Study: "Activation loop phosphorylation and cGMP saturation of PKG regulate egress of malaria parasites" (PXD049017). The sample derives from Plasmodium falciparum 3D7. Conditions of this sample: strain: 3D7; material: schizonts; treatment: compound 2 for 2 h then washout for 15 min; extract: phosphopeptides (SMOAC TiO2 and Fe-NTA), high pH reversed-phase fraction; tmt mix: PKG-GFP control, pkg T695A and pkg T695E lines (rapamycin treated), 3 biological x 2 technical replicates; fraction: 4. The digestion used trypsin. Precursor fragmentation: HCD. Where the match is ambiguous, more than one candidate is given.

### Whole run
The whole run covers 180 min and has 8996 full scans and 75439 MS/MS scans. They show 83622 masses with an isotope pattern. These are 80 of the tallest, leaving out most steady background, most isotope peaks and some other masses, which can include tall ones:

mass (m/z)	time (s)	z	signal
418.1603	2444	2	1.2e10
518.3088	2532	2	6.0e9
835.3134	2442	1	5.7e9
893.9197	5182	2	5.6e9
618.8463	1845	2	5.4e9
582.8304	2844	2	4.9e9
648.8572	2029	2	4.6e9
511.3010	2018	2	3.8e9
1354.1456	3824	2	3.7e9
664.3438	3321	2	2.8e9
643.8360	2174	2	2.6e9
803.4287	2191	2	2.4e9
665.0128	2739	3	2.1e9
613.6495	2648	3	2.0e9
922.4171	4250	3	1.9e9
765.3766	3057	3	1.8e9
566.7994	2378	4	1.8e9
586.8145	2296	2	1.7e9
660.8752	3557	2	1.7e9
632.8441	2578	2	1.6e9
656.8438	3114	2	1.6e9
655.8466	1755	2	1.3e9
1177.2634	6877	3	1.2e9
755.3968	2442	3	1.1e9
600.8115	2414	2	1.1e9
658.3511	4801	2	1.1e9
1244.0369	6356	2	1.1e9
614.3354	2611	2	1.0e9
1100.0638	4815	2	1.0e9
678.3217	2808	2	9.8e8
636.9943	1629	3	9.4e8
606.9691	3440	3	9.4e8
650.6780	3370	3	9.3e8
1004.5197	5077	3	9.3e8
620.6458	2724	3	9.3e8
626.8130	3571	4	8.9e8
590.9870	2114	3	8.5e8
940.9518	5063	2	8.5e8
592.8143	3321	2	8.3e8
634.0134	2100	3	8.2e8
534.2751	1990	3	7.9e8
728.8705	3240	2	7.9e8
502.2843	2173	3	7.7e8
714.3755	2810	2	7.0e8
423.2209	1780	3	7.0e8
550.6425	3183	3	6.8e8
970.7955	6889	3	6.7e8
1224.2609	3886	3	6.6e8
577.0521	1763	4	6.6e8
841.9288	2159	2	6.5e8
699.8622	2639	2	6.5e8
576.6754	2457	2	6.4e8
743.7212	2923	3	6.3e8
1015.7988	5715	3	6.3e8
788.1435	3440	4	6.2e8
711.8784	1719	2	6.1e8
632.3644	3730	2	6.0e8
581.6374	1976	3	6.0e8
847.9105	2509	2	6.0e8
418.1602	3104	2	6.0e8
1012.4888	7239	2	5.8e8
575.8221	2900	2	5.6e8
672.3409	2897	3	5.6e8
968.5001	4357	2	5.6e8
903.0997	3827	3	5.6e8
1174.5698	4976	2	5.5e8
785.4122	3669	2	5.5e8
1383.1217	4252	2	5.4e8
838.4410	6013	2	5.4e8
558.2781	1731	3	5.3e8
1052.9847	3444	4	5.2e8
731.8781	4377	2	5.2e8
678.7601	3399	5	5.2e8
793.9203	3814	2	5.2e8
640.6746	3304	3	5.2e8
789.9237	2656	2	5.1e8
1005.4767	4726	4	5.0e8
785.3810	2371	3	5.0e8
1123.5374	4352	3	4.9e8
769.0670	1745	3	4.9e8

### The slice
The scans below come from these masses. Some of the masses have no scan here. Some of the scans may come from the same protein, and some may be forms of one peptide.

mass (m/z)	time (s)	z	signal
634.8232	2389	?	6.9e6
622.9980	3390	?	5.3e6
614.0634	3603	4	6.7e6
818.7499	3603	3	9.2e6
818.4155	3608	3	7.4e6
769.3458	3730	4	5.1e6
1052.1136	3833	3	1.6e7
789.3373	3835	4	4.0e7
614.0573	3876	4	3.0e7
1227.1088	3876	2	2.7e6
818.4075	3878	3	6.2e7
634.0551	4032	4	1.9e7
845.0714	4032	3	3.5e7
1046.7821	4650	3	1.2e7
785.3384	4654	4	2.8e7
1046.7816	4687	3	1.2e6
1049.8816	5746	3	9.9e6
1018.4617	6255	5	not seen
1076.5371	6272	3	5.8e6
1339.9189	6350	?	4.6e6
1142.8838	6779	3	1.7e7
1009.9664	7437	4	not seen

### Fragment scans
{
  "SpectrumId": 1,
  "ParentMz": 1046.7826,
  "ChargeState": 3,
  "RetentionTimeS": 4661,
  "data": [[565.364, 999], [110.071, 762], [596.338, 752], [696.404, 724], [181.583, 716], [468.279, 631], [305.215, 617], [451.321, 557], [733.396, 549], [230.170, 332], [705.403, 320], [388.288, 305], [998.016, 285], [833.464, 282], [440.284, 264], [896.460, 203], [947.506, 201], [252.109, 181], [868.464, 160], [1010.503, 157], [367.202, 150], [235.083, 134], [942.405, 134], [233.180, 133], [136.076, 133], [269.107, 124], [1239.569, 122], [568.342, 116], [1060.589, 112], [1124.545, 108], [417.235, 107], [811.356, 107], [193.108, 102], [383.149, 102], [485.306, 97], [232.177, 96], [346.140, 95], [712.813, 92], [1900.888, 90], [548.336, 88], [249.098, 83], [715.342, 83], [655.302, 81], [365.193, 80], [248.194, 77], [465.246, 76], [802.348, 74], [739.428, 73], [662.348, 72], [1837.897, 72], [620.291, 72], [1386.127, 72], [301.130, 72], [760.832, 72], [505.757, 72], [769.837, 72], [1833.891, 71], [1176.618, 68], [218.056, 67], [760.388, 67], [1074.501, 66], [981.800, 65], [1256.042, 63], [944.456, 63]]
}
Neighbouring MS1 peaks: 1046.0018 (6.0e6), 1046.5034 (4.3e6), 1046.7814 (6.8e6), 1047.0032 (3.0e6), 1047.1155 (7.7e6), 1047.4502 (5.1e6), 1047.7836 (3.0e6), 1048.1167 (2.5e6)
Annotation:
ion	m/z
y1	451.32
y2	565.36
y3	696.40
y4	833.46
y4 2+	417.24
y5	947.51
y6	1060.59
b1	468.28
b2	596.34
b3	733.40
b3 2+	367.20
b4	896.46
b5	1010.50
b5 2+	505.76
b6	1124.55
b7	1239.57
b7 2+	620.29
y2-NH3	548.34
y10-H3PO4 2+	760.39
a1	440.28
a2	568.34
a3	705.40
a4	868.46
int(NH)	252.11
int(HM)	269.11
int(HY)	301.13
int(LNH)	365.19
int(NHM)	383.15
H immonium	110.07
Y immonium	136.08
tag ion	305.22
Best hit: [TMTpro]-YQHYNNDS[Phospho]DNT[Phospho]FDLNHMNK[TMTpro]
Chance of being right: 0.99
Protein: Uncharacterized protein (PF3D7_1138700, Q8IHX8)

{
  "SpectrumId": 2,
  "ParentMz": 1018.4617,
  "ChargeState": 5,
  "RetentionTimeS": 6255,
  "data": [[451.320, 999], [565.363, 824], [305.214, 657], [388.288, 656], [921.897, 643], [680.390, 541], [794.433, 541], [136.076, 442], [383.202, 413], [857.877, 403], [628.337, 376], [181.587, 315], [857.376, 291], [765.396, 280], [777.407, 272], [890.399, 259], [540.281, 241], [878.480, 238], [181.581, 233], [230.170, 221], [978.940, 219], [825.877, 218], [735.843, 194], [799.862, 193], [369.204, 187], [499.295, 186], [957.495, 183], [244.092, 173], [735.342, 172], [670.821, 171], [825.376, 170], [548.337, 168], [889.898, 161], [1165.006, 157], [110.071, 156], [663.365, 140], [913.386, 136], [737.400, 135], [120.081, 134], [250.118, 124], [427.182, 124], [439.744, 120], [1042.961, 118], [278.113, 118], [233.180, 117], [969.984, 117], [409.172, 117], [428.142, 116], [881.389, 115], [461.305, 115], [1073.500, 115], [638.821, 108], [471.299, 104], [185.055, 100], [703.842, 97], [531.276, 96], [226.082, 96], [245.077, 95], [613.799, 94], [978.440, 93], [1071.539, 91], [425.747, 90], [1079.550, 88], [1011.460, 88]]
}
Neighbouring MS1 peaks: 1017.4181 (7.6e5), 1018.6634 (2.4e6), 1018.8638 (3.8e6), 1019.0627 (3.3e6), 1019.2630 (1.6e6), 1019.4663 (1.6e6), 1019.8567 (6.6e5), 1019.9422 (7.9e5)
Annotation:
ion	m/z
y1	451.32
y2	565.36
y3	680.39
y4	794.43
y5	957.50
y6	1071.54
b2	499.30
b3	628.34
b4	765.40
b4 2+	383.20
b5	878.48
b5 2+	439.74
b7	1079.55
b7 2+	540.28
b8 2+	613.80
b9 2+	670.82
b10 2+	735.34
b11 2+	799.86
b12 2+	857.38
b13 2+	921.90
b14 2+	978.44
b15 2+	1042.96
y2-NH3	548.34
y3-NH3	663.37
y4-NH3	777.41
b7-H2O 2+	531.28
b13-NH3 2+	913.39
a2	471.30
a4	737.40
int(NE-H2O)	226.08
int(NE)	244.09
int(ED)	245.08
int(NY-CO)	250.12
int(NY)	278.11
H immonium	110.07
F immonium	120.08
Y immonium	136.08
tag ion	305.21
b10 2+ isotope	735.84
b12 2+ isotope	857.88
Best hit: [TMTpro]-GHEHLSNM[Oxidation]NEEDEIENEIK[TMTpro]DDNFELS[Phospho]DENYNDNK[TMTpro]
Chance of being right: 0.99
Protein: Uncharacterized protein (PF3D7_1138700, Q8IHX8)

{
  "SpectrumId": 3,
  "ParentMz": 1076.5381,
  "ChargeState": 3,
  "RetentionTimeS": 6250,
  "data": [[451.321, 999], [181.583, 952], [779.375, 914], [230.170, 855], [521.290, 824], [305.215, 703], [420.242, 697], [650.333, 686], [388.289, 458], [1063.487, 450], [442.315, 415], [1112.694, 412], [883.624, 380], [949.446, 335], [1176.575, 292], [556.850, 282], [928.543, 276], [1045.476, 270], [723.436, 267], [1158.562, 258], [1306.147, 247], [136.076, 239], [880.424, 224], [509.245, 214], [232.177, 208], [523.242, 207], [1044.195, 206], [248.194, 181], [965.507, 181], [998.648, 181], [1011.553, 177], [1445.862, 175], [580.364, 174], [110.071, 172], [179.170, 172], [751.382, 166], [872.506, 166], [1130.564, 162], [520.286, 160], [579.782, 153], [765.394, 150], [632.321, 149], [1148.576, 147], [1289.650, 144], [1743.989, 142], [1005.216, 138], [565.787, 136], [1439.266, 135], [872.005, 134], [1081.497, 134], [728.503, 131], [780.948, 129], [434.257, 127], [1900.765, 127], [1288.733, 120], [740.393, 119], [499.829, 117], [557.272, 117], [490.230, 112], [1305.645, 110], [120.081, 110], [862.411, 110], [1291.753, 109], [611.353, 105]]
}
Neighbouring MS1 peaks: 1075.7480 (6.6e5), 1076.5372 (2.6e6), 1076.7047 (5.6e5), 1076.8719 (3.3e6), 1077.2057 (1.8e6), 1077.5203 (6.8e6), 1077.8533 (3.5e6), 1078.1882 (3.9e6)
Annotation:
ion	m/z
y1	451.32
y2	883.62
y2 2+	442.32
y3	998.65
y3 2+	499.83
y4	1112.69
y4 2+	556.85
y7	1445.86
y7 2+	723.44
y8 2+	780.95
y16 2+	1289.65
b1	420.24
b2	521.29
b3	650.33
b4	779.38
b5	880.42
y10-H3PO4 2+	872.01
y11-H3PO4 2+	928.54
b3-H2O	632.32
b5-H2O	862.41
b6-H3PO4	949.45
b7-H3PO4	1063.49
b8-H3PO4	1176.58
a4	751.38
Y immonium	136.08
tag ion	305.22
y10-H3PO4 2+ isotope	872.51
Best hit: [TMTpro]-DTEETS[Phospho]NIILS[Phospho]DGYINDK[TMTpro]K[TMTpro]
Chance of being right: 0.98
Protein: Uncharacterized protein (PF3D7_1138700, Q8IHX8)

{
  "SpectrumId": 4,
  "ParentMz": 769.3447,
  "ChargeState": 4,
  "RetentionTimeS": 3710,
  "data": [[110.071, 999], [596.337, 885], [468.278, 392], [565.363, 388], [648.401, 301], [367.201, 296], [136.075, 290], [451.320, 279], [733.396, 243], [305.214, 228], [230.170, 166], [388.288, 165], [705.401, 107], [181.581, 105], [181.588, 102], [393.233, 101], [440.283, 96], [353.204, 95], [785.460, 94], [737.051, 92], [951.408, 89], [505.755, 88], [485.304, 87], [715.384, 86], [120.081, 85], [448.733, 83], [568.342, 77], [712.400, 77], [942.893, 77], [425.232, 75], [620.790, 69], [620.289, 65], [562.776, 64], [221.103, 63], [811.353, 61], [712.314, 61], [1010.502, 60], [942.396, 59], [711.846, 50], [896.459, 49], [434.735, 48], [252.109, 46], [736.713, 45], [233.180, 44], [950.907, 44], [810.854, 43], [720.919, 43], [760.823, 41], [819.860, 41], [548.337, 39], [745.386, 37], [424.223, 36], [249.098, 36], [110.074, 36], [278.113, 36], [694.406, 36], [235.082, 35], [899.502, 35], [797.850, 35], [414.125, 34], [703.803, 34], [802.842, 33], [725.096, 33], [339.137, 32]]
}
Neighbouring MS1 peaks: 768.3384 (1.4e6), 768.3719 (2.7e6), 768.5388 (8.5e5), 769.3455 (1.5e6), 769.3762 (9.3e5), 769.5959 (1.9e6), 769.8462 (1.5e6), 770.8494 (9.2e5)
Compared with scan 1, the neutral mass is about 63.98 Da lighter. Recurring here: that scan's b3, b3 2+, b4, b5, b5 2+, b7 2+, y1 and y2.
Annotation:
ion	m/z
y1	451.32
y2	565.36
y3	712.40
y4 2+	425.23
b1	468.28
b2	596.34
b3	733.40
b3 2+	367.20
b4	896.46
b4 2+	448.73
b5	1010.50
b5 2+	505.76
b6 2+	562.78
b7 2+	620.29
y2-NH3	548.34
y3-CH4SO	648.40
y4-CH4SO	785.46
y4-CH4SO 2+	393.23
y5-CH4SO	899.50
b3-H2O	715.38
b9-H3PO4 2+	712.31
b11-H3PO4 2+	819.86
b13-H3PO4 2+	950.91
a1	440.28
a2	568.34
a3	705.40
int(NH)	252.11
int(YN)	278.11
H immonium	110.07
F immonium	120.08
Y immonium	136.08
tag ion	305.21
b7 2+ isotope	620.79
b13-H3PO4 2+ isotope	951.41
Best hit: [TMTpro]-YQHYNNDS[Phospho]DNTFDLNHM[Oxidation]NK[TMTpro]
Chance of being right: 0.95
Runners-up: [TMTpro]-YQHYNNDSDNT[Phospho]FDLNHM[Oxidation]NK[TMTpro] (prob. 0.05)
Protein: Uncharacterized protein (PF3D7_1138700, Q8IHX8)

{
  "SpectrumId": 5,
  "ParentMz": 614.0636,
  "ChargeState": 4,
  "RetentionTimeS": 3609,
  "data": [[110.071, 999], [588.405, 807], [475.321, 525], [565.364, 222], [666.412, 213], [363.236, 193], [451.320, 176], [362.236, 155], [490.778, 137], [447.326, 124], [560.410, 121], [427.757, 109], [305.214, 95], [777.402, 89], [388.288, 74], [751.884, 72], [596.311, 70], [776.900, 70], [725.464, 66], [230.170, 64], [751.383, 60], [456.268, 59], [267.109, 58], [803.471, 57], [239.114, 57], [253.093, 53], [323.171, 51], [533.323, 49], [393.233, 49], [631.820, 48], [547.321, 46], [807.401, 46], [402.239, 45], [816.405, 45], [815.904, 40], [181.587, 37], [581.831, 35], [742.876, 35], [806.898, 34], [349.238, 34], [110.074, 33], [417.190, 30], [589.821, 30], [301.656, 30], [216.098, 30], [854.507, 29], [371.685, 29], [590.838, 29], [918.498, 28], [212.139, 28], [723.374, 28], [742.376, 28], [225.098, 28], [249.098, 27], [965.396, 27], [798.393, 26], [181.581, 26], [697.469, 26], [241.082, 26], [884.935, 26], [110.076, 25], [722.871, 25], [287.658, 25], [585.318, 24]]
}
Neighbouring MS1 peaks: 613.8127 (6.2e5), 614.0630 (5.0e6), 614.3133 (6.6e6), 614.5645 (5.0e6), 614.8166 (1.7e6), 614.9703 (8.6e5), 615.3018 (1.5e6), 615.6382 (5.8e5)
Annotation:
ion	m/z
y1	451.32
y2	565.36
y3	666.41
y4	803.47
y4 2+	402.24
y5	918.50
y8 2+	631.82
b1	362.24
b2	475.32
b3	588.41
b4	725.46
b4 2+	363.24
b5	854.51
b5 2+	427.76
b6 2+	456.27
b8 2+	596.31
y4-H2O 2+	393.23
y10-H3PO4 2+	722.87
y11-H3PO4 2+	751.38
y12-H3PO4 2+	815.90
b7-H3PO4 2+	490.78
b8-H3PO4 2+	547.32
b9-H3PO4 2+	590.84
b12-H3PO4 2+	776.90
a2	447.33
a3	560.41
a4	697.47
int(SQ)	216.10
int(DH-CO)	225.10
int(HT)	239.11
int(HE-H2O)	249.10
int(DH)	253.09
int(HE)	267.11
H immonium	110.07
tag ion	305.21
y10-H3PO4 2+ isotope	723.37
y11-H3PO4 2+ isotope	751.88
b12-H3PO4 2+ isotope	777.40
y12-H3PO4 2+ isotope	816.41
Best hit: [TMTpro]-GLLHEGS[Phospho]LSQEDHTNK[TMTpro]
Chance of being right: 0.99
Protein: Uncharacterized protein (PF3D7_1138700, Q8IHX8)

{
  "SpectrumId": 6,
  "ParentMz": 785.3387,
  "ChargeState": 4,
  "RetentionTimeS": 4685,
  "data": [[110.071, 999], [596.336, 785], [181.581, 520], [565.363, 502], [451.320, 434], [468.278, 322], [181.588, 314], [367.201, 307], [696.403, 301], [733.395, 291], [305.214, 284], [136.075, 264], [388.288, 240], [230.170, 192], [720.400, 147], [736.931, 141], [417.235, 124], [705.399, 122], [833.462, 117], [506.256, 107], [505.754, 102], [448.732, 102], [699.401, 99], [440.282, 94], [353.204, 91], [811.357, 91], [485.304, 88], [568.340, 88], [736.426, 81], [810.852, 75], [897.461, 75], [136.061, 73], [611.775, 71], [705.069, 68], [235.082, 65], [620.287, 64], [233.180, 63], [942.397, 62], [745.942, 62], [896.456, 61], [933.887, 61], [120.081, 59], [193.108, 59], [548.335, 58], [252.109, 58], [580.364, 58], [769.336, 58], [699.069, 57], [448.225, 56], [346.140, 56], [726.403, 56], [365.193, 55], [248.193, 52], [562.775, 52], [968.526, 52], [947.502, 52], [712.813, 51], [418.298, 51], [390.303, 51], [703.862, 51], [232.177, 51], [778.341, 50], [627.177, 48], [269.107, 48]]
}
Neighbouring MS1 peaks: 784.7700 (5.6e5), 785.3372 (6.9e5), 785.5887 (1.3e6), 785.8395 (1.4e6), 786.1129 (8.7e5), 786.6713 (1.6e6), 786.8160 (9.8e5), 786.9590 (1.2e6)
The same neutral mass as scan 1, at another charge and at about the same time. Recurring here: scan 1's b5 2+, b7 2+, y1, y2, y3, y4, y4 2+ and y5.
Annotation:
ion	m/z
y1	451.32
y2	565.36
y3	696.40
y4	833.46
y4 2+	417.24
y5	947.50
b1	468.28
b2	596.34
b3	733.40
b3 2+	367.20
b4	896.46
b4 2+	448.73
b5 2+	505.75
b6 2+	562.78
b7 2+	620.29
y2-NH3	548.34
b7-NH3 2+	611.78
b10-H3PO4 2+	769.34
a1	440.28
a2	568.34
a3	705.40
int(NH)	252.11
int(HM)	269.11
int(LNH)	365.19
H immonium	110.07
F immonium	120.08
Y immonium	136.08
tag ion	305.21
b5 2+ isotope	506.26
Best hit: [TMTpro]-YQHYNNDS[Phospho]DNT[Phospho]FDLNHMNK[TMTpro]
Chance of being right: 0.99
Protein: Uncharacterized protein (PF3D7_1138700, Q8IHX8)

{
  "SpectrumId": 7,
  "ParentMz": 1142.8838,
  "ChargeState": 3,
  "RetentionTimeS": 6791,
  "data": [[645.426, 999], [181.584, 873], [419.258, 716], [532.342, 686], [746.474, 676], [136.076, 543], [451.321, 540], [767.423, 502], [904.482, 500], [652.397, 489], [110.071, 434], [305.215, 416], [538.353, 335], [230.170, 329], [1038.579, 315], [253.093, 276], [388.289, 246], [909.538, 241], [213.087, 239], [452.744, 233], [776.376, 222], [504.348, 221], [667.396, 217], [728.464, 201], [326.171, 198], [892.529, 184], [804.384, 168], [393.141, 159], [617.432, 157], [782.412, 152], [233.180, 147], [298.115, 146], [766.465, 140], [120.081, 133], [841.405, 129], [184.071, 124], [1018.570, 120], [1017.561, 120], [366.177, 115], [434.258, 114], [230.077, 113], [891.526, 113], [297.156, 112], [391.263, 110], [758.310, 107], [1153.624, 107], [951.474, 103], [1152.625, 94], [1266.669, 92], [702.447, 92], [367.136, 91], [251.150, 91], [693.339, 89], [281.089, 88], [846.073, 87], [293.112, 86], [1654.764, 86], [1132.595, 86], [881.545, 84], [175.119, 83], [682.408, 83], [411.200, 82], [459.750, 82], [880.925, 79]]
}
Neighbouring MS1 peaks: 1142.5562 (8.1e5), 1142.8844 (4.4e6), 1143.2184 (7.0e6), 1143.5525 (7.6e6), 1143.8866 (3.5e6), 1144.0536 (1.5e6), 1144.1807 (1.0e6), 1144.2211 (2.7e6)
Annotation:
ion	m/z
y1	451.32
y2	538.35
y3	652.40
y4	767.42
y5	904.48
y5 2+	452.74
y6	1017.56
y7	1132.60
b1	419.26
b2	532.34
b3	645.43
b4	746.47
b5	909.54
b6	1038.58
b7	1152.63
b8	1266.67
b4-H2O	728.46
b5-H2O	891.53
a1	391.26
a2	504.35
a3	617.43
a5	881.55
int(ND)	230.08
int(IH)	251.15
int(HD)	253.09
int(YE)	293.11
int(DIH)	366.18
int(HDN)	367.14
int(DYN)	393.14
H immonium	110.07
Y immonium	136.08
tag ion	305.22
y6 isotope	1018.57
b7 isotope	1153.62
Best hit: [TMTpro]-NLLTYENNS[Phospho]NLIEDYNDIHDNSK[TMTpro]
Chance of being right: 0.80
Runners-up: [TMTpro]-NLLTYENNSNLIEDY[Phospho]NDIHDNSK[TMTpro] (prob. 0.20)
Protein: Uncharacterized protein (PF3D7_1138700, Q8IHX8)

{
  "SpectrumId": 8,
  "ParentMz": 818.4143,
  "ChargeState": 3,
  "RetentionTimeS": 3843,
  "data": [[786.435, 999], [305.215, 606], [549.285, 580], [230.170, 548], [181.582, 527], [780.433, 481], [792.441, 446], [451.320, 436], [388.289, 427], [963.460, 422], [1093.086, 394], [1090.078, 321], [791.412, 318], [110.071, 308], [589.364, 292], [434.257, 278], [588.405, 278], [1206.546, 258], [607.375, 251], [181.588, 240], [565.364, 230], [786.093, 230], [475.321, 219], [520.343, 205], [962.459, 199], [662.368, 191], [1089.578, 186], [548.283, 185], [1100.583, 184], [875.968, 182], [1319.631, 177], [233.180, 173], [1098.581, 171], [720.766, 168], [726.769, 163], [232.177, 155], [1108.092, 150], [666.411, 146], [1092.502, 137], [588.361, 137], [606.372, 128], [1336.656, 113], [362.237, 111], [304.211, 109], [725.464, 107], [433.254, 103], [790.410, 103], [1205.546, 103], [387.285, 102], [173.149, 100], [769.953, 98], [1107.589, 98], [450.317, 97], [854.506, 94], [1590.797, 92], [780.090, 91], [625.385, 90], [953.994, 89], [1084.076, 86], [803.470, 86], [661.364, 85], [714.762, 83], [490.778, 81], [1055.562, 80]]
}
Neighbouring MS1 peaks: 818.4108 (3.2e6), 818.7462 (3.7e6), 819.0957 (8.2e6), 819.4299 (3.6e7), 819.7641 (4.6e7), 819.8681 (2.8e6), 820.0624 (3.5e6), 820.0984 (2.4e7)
Same neutral mass as scan 5, at another charge, but 4 min later. The peaks in common include scan 5's b2, b3, b4, b5, y1, y2, y3 and y4.
Annotation:
ion	m/z
y1	451.32
y2	565.36
y3	666.41
y4	803.47
b1	362.24
b2	475.32
b3	588.41
b4	725.46
b5	854.51
b7-H3PO4 2+	490.78
H immonium	110.07
tag ion	305.22
Best hit: [TMTpro]-GLLHEGS[Phospho]LSQEDHTNK[TMTpro]
Chance of being right: 0.95
Protein: Uncharacterized protein (PF3D7_1138700, Q8IHX8)

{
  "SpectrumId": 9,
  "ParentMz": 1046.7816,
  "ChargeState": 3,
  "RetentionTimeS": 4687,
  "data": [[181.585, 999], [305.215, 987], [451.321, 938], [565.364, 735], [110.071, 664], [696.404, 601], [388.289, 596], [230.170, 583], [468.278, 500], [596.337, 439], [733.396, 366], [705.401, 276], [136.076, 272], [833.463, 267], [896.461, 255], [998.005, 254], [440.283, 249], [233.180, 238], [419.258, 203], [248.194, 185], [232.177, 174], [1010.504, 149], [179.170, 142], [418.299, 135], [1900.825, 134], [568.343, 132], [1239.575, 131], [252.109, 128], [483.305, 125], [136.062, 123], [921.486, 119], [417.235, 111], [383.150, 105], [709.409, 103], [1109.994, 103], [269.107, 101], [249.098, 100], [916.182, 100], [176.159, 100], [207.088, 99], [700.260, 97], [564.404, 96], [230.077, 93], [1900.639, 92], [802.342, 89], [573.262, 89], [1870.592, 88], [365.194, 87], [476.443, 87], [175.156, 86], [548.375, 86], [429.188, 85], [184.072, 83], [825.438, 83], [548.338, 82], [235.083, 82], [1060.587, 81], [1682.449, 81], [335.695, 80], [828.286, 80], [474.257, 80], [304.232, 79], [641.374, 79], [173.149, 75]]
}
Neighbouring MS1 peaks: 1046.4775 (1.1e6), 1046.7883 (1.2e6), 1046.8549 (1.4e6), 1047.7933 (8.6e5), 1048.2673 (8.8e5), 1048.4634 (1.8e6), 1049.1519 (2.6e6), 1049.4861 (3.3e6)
Same neutral mass as scan 6, at another charge and at about the same time. The peaks in common include scan 6's b2, b3, b4, y1, y2, y3, y4 and y4 2+.
Annotation:
ion	m/z
y1	451.32
y2	565.36
y3	696.40
y4	833.46
y4 2+	417.24
y5 2+	474.26
y6	1060.59
b1	468.28
b2	596.34
b3	733.40
b4	896.46
b5	1010.50
b7	1239.58
y2-NH3	548.34
a1	440.28
a2	568.34
a3	705.40
int(ND)	230.08
int(NH)	252.11
int(HM)	269.11
int(LNH)	365.19
int(NHM)	383.15
int(QHY)	429.19
H immonium	110.07
Y immonium	136.08
tag ion	305.22
Best hit: [TMTpro]-YQHYNNDS[Phospho]DNT[Phospho]FDLNHMNK[TMTpro]
Chance of being right: 0.99
Protein: Uncharacterized protein (PF3D7_1138700, Q8IHX8)

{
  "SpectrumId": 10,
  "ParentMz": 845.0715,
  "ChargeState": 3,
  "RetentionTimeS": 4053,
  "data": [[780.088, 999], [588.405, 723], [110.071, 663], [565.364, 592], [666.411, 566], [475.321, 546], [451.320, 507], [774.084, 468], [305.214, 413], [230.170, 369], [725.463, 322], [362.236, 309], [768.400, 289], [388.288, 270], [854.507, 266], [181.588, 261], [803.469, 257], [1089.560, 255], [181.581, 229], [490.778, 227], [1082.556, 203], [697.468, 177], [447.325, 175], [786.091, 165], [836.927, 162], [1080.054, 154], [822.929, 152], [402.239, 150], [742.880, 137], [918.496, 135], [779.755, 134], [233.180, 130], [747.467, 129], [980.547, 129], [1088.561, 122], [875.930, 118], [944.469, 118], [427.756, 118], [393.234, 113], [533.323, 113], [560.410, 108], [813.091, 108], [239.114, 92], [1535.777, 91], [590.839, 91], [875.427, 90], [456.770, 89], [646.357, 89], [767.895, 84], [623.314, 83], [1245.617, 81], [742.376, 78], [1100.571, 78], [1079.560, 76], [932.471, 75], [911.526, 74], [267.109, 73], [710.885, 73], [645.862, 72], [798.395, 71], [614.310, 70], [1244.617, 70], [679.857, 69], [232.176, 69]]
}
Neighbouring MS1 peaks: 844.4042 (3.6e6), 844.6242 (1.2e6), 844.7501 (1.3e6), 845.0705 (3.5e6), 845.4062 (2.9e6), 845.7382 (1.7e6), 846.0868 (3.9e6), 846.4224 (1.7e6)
Compared with scan 5, the neutral mass is about 79.97 Da heavier. Shared peaks include that scan's b5, b5 2+, y1, y2, y3, y4, y4 2+ and y5.
Annotation:
ion	m/z
y1	451.32
y2	565.36
y3	666.41
y4	803.47
y4 2+	402.24
y5	918.50
b1	362.24
b2	475.32
b3	588.41
b4	725.46
b5	854.51
b5 2+	427.76
b6	911.53
y4-H2O 2+	393.23
y8-H3PO4	1244.62
b7-H3PO4	980.55
b7-H3PO4 2+	490.78
a2	447.33
a3	560.41
a4	697.47
int(HT)	239.11
int(HE)	267.11
H immonium	110.07
tag ion	305.21
y8-H3PO4 isotope	1245.62
Best hit: [TMTpro]-GLLHEGS[Phospho]LS[Phospho]QEDHTNK[TMTpro]
Chance of being right: 0.99
Protein: Uncharacterized protein (PF3D7_1138700, Q8IHX8)

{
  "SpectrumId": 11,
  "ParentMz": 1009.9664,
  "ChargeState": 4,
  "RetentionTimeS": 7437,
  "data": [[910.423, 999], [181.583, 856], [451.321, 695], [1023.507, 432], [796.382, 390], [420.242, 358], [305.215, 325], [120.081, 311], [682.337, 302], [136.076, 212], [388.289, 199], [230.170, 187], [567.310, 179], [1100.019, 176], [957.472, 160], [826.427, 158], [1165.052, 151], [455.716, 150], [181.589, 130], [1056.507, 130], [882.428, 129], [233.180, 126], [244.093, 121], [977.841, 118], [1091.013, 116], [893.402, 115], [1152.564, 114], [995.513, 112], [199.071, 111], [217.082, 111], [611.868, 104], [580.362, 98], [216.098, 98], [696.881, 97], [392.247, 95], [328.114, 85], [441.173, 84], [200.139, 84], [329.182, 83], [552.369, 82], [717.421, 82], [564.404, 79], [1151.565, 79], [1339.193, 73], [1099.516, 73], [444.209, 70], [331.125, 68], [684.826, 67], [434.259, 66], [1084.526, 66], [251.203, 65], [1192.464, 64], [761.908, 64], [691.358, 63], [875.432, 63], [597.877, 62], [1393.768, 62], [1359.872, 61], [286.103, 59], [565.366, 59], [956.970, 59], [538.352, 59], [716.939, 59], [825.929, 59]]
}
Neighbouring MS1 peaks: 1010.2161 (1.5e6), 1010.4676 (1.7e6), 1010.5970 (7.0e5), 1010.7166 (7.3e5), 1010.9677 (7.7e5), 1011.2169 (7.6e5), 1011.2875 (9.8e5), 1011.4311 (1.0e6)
Annotation:
ion	m/z
y1	451.32
y2	580.36
y3	717.42
y8 2+	696.88
y10 2+	825.93
y12 2+	956.97
b1	420.24
b2	567.31
b3	682.34
b4	796.38
b5	910.42
b6	1023.51
b7	1151.57
y15-H3PO4 2+	1099.52
b5-NH3	893.40
a1	392.25
a5	882.43
a6	995.51
int(DT-H2O)	199.07
int(TN)	216.10
int(DT)	217.08
int(QD)	244.09
int(TNL)	329.18
int(DTN)	331.13
int(DTNL)	444.21
F immonium	120.08
Y immonium	136.08
tag ion	305.22
y15-H3PO4 2+ isotope	1100.02
Best hit: [TMTpro]-DFDNNIQDTNLFS[Phospho]SEFDEELNEYRHEK[TMTpro]
Chance of being right: 0.45
Runners-up: [TMTpro]-DFDNNIQDTNLFSS[Phospho]EFDEELNEYRHEK[TMTpro] (prob. 0.40); [TMTpro]-DFDNNIQDT[Phospho]NLFSSEFDEELNEYRHEK[TMTpro] (prob. 0.10)
Protein: Uncharacterized protein (PF3D7_1138700, Q8IHX8)

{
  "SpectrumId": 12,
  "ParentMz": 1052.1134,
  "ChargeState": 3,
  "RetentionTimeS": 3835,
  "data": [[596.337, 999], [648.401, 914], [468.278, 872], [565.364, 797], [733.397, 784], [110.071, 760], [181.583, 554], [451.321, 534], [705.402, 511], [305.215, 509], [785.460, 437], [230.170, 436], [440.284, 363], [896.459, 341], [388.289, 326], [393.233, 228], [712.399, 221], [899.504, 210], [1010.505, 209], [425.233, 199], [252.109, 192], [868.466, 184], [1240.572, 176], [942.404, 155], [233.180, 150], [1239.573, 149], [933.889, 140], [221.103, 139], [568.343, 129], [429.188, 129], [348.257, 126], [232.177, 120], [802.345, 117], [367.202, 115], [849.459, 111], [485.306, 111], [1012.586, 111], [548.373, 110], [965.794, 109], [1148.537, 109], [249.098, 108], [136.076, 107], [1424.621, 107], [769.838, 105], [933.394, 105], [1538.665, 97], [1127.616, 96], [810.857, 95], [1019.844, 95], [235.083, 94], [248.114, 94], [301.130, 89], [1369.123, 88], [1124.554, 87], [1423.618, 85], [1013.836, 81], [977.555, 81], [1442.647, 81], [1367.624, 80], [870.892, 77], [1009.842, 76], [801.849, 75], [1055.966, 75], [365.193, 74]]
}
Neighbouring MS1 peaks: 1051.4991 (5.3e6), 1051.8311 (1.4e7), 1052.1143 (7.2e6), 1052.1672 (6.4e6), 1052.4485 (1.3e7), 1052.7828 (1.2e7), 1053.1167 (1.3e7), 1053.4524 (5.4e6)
Relative to scan 4, this peptide measures about 79.97 Da heavier. Shared peaks include that scan's b3, b3 2+, b4, b5, y1, y2, y3 and y4 2+.
Annotation:
ion	m/z
y1	451.32
y2	565.36
y3	712.40
y4	849.46
y4 2+	425.23
b1	468.28
b2	596.34
b3	733.40
b3 2+	367.20
b4	896.46
b5	1010.51
b6	1124.55
b7	1239.57
y3-CH4SO	648.40
y4-CH4SO	785.46
y4-CH4SO 2+	393.23
y5-CH4SO	899.50
y6-CH4SO	1012.59
y7-CH4SO	1127.62
b9-H3PO4	1423.62
a1	440.28
a2	568.34
a3	705.40
a4	868.47
int(NH)	252.11
int(HY)	301.13
int(LNH)	365.19
int(QHY)	429.19
H immonium	110.07
Y immonium	136.08
tag ion	305.22
b7 isotope	1240.57
b9-H3PO4 isotope	1424.62
Best hit: [TMTpro]-YQHYNNDS[Phospho]DNT[Phospho]FDLNHM[Oxidation]NK[TMTpro]
Chance of being right: 0.99
Protein: Uncharacterized protein (PF3D7_1138700, Q8IHX8)

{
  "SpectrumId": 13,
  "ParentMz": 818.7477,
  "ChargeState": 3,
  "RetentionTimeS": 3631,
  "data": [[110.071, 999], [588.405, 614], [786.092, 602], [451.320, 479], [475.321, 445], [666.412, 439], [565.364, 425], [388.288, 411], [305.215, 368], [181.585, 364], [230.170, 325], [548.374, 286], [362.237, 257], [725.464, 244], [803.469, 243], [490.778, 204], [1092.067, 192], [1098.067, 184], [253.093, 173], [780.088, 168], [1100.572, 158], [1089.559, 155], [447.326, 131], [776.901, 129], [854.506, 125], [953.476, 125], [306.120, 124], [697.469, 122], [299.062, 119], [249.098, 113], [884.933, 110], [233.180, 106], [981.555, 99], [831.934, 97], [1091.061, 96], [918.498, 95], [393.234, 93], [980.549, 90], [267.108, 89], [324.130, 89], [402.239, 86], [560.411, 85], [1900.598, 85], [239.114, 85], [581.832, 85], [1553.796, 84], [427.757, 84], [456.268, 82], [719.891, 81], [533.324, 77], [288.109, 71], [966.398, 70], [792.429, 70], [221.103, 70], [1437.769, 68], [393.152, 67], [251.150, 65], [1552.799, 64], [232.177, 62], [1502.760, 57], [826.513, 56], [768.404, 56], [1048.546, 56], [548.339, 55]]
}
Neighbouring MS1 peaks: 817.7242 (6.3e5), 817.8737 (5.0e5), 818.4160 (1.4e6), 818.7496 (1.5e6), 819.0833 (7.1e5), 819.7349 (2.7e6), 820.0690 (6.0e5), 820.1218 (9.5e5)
Annotation:
ion	m/z
y1	451.32
y2	565.36
y3	666.41
y4	803.47
y4 2+	402.24
y5	918.50
b1	362.24
b2	475.32
b3	588.41
b4	725.46
b5	854.51
b5 2+	427.76
b6 2+	456.27
y2-NH3	548.34
y4-H2O 2+	393.23
b7-H3PO4	980.55
b7-H3PO4 2+	490.78
b11-H3PO4	1437.77
b12-H3PO4	1552.80
b12-H3PO4 2+	776.90
a2	447.33
a3	560.41
a4	697.47
a5	826.51
int(HT-H2O)	221.10
int(HT)	239.11
int(HE-H2O)	249.10
int(LH)	251.15
int(DH)	253.09
int(HE)	267.11
int(HEG-H2O)	306.12
int(HEG)	324.13
H immonium	110.07
tag ion	305.22
b7-H3PO4 isotope	981.56
b12-H3PO4 isotope	1553.80
Best hit: [TMTpro]-GLLHEGS[Phospho]LSQEDHTNK[TMTpro] isolated at M+1
Chance of being right: 0.98
Protein: Uncharacterized protein (PF3D7_1138700, Q8IHX8)

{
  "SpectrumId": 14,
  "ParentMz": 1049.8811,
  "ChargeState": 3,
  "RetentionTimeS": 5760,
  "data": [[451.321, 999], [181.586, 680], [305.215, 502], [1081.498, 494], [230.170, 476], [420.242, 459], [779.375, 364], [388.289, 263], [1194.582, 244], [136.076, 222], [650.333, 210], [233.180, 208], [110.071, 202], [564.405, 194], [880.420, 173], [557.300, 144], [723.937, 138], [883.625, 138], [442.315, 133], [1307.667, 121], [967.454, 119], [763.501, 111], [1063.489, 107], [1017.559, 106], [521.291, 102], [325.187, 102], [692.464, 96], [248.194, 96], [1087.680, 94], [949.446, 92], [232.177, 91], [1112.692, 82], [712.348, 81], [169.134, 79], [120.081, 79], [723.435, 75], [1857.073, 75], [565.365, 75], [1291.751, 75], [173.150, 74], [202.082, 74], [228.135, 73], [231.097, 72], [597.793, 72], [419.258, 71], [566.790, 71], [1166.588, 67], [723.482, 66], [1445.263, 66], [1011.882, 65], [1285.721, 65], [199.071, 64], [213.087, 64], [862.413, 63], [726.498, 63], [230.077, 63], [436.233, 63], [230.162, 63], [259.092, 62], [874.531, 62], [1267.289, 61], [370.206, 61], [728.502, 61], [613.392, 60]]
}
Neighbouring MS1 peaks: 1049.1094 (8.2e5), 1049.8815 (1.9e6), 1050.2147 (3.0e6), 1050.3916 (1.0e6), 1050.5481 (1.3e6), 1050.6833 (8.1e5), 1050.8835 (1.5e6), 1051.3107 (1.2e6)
Against scan 3, this peptide measures about 79.97 Da lighter. Recurring here: that scan's b3, b4, b5, y1, y2, y2 2+, y4 and y7 2+.
Annotation:
ion	m/z
y1	451.32
y2	883.63
y2 2+	442.32
y4	1112.69
y5 2+	613.39
y7 2+	723.44
b1	420.24
b2	521.29
b3	650.33
b4	779.38
b5	880.42
b6	967.45
b7	1081.50
b8	1194.58
b9	1307.67
b5-H2O	862.41
b6-H2O	949.45
b7-H2O	1063.49
a8	1166.59
int(SN)	202.08
int(TE-H2O)	213.09
int(NI)	228.14
int(ND)	230.08
int(TE)	231.10
int(EE)	259.09
Y immonium	136.08
tag ion	305.22
Best hit: [TMTpro]-DTEETSNIILS[Phospho]DGYINDK[TMTpro]K[TMTpro]
Chance of being right: 0.98
Protein: Uncharacterized protein (PF3D7_1138700, Q8IHX8)

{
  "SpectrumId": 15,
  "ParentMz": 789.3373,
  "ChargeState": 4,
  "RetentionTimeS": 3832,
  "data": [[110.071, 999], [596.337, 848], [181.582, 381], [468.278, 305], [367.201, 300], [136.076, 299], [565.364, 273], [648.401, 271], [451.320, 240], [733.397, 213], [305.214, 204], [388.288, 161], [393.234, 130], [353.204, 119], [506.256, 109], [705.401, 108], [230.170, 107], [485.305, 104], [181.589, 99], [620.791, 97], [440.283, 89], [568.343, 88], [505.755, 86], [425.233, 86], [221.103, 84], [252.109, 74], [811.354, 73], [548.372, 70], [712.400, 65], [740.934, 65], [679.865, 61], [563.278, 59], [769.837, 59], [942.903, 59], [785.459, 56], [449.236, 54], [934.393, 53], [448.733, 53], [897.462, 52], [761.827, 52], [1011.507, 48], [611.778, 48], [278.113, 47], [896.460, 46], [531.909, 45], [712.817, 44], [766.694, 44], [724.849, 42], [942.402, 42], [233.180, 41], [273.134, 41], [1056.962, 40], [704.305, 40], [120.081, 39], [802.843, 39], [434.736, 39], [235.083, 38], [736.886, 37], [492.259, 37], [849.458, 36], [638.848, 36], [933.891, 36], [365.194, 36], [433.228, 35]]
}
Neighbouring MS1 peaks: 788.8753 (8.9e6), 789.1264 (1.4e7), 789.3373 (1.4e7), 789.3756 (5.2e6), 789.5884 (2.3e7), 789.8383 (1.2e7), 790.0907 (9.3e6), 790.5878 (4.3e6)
The same neutral mass as scan 12, at another charge and at about the same time. The peaks in common include scan 12's b3, b3 2+, b4, y1, y2, y3, y4 and y4 2+.
Annotation:
ion	m/z
y1	451.32
y2	565.36
y3	712.40
y4	849.46
y4 2+	425.23
b1	468.28
b2	596.34
b3	733.40
b3 2+	367.20
b4	896.46
b4 2+	448.73
b5 2+	505.76
y3-CH4SO	648.40
y4-CH4SO	785.46
y4-CH4SO 2+	393.23
b7-NH3 2+	611.78
a1	440.28
a2	568.34
a3	705.40
int(NH)	252.11
int(YN)	278.11
int(LNH)	365.19
H immonium	110.07
F immonium	120.08
Y immonium	136.08
tag ion	305.21
b4 2+ isotope	449.24
b5 2+ isotope	506.26
b4 isotope	897.46
Best hit: [TMTpro]-YQHYNNDS[Phospho]DNT[Phospho]FDLNHM[Oxidation]NK[TMTpro]
Chance of being right: 0.99
Protein: Uncharacterized protein (PF3D7_1138700, Q8IHX8)

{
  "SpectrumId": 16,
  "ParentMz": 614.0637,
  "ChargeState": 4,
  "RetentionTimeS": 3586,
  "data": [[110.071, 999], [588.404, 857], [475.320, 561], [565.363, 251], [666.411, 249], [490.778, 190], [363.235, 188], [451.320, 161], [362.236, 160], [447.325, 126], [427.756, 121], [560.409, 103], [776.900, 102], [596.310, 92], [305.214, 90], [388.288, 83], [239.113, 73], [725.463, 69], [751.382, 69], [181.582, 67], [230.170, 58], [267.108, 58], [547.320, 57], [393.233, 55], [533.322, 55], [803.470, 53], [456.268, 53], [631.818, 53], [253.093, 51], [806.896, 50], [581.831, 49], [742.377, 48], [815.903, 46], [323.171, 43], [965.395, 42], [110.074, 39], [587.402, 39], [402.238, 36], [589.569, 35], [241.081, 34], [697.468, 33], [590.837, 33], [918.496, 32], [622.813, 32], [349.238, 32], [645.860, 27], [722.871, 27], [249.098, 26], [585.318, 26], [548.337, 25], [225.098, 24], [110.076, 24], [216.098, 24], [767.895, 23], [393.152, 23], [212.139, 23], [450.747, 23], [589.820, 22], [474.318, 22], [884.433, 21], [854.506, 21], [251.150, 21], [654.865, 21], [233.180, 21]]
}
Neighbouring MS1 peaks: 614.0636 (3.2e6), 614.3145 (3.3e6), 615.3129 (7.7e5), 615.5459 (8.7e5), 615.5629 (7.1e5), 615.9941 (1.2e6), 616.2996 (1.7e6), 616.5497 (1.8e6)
Same precursor as scan 5 and at about the same time. The peaks in common include scan 5's b8 2+, y1, y2, y3, y4, y4 2+, y5 and y8 2+.
Annotation:
ion	m/z
y1	451.32
y2	565.36
y3	666.41
y4	803.47
y4 2+	402.24
y5	918.50
y8 2+	631.82
b1	362.24
b2	475.32
b3	588.40
b4	725.46
b4 2+	363.24
b5	854.51
b5 2+	427.76
b6 2+	456.27
b8 2+	596.31
y2-NH3	548.34
y4-H2O 2+	393.23
y5-H2O 2+	450.75
y8-H2O 2+	622.81
y10-H3PO4 2+	722.87
y11-H3PO4 2+	751.38
y12-H3PO4 2+	815.90
y13-H3PO4 2+	884.43
b7-H3PO4 2+	490.78
b8-H3PO4 2+	547.32
b9-H3PO4 2+	590.84
b10-H3PO4 2+	654.87
b12-H3PO4 2+	776.90
a2	447.33
a3	560.41
a4	697.47
precursor-H3PO4 4+	589.57
int(SQ)	216.10
int(DH-CO)	225.10
int(HT)	239.11
int(HE-H2O)	249.10
int(LH)	251.15
int(DH)	253.09
int(HE)	267.11
H immonium	110.07
tag ion	305.21
precursor-H3PO4 4+ isotope	589.82
Best hit: [TMTpro]-GLLHEGS[Phospho]LSQEDHTNK[TMTpro]
Chance of being right: 0.99
Protein: Uncharacterized protein (PF3D7_1138700, Q8IHX8)

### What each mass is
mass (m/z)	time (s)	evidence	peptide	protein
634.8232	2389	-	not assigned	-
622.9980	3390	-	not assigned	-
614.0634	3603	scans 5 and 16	[TMTpro]-GLLHEGS[Phospho]LSQEDHTNK[TMTpro]	Uncharacterized protein (Q8IHX8)
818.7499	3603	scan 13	[TMTpro]-GLLHEGS[Phospho]LSQEDHTNK[TMTpro] isolated at M+1	Uncharacterized protein (Q8IHX8)
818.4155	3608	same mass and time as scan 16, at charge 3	[TMTpro]-GLLHEGS[Phospho]LSQEDHTNK[TMTpro]	Uncharacterized protein (Q8IHX8)
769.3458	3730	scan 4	[TMTpro]-YQHYNNDS[Phospho]DNTFDLNHM[Oxidation]NK[TMTpro] (site uncertain)	Uncharacterized protein (Q8IHX8)
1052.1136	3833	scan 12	[TMTpro]-YQHYNNDS[Phospho]DNT[Phospho]FDLNHM[Oxidation]NK[TMTpro]	Uncharacterized protein (Q8IHX8)
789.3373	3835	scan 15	[TMTpro]-YQHYNNDS[Phospho]DNT[Phospho]FDLNHM[Oxidation]NK[TMTpro]	Uncharacterized protein (Q8IHX8)
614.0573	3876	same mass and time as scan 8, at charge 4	[TMTpro]-GLLHEGS[Phospho]LSQEDHTNK[TMTpro]	Uncharacterized protein (Q8IHX8)
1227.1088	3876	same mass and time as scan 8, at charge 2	[TMTpro]-GLLHEGS[Phospho]LSQEDHTNK[TMTpro]	Uncharacterized protein (Q8IHX8)
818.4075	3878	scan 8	[TMTpro]-GLLHEGS[Phospho]LSQEDHTNK[TMTpro]	Uncharacterized protein (Q8IHX8)
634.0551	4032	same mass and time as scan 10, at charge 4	[TMTpro]-GLLHEGS[Phospho]LS[Phospho]QEDHTNK[TMTpro]	Uncharacterized protein (Q8IHX8)
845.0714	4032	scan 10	[TMTpro]-GLLHEGS[Phospho]LS[Phospho]QEDHTNK[TMTpro]	Uncharacterized protein (Q8IHX8)
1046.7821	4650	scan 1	[TMTpro]-YQHYNNDS[Phospho]DNT[Phospho]FDLNHMNK[TMTpro]	Uncharacterized protein (Q8IHX8)
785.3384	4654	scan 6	[TMTpro]-YQHYNNDS[Phospho]DNT[Phospho]FDLNHMNK[TMTpro]	Uncharacterized protein (Q8IHX8)
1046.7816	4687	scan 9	[TMTpro]-YQHYNNDS[Phospho]DNT[Phospho]FDLNHMNK[TMTpro]	Uncharacterized protein (Q8IHX8)
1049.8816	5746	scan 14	[TMTpro]-DTEETSNIILS[Phospho]DGYINDK[TMTpro]K[TMTpro]	Uncharacterized protein (Q8IHX8)
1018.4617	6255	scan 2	[TMTpro]-GHEHLSNM[Oxidation]NEEDEIENEIK[TMTpro]DDNFELS[Phospho]DENYNDNK[TMTpro]	Uncharacterized protein (Q8IHX8)
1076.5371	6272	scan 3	[TMTpro]-DTEETS[Phospho]NIILS[Phospho]DGYINDK[TMTpro]K[TMTpro]	Uncharacterized protein (Q8IHX8)
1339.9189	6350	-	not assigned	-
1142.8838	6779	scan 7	[TMTpro]-NLLTYENNS[Phospho]NLIEDYNDIHDNSK[TMTpro] (site uncertain)	Uncharacterized protein (Q8IHX8)
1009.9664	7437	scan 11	[TMTpro]-DFDNNIQDTNLFS[Phospho]SEFDEELNEYRHEK[TMTpro] (site uncertain)	Uncharacterized protein (Q8IHX8)

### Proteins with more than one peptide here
- Scans 1, 2, 3, 4, 5, 6, 7, 8, 9, 10, 11, 12, 13, 14, 15 and 16: 6 peptides of Uncharacterized protein (PF3D7_1138700, Q8IHX8). These scans cover residues 214-240, 269-302, 1065-1087, 1196-1214, 1352-1370 and 1412-1427 of its 1870 residues.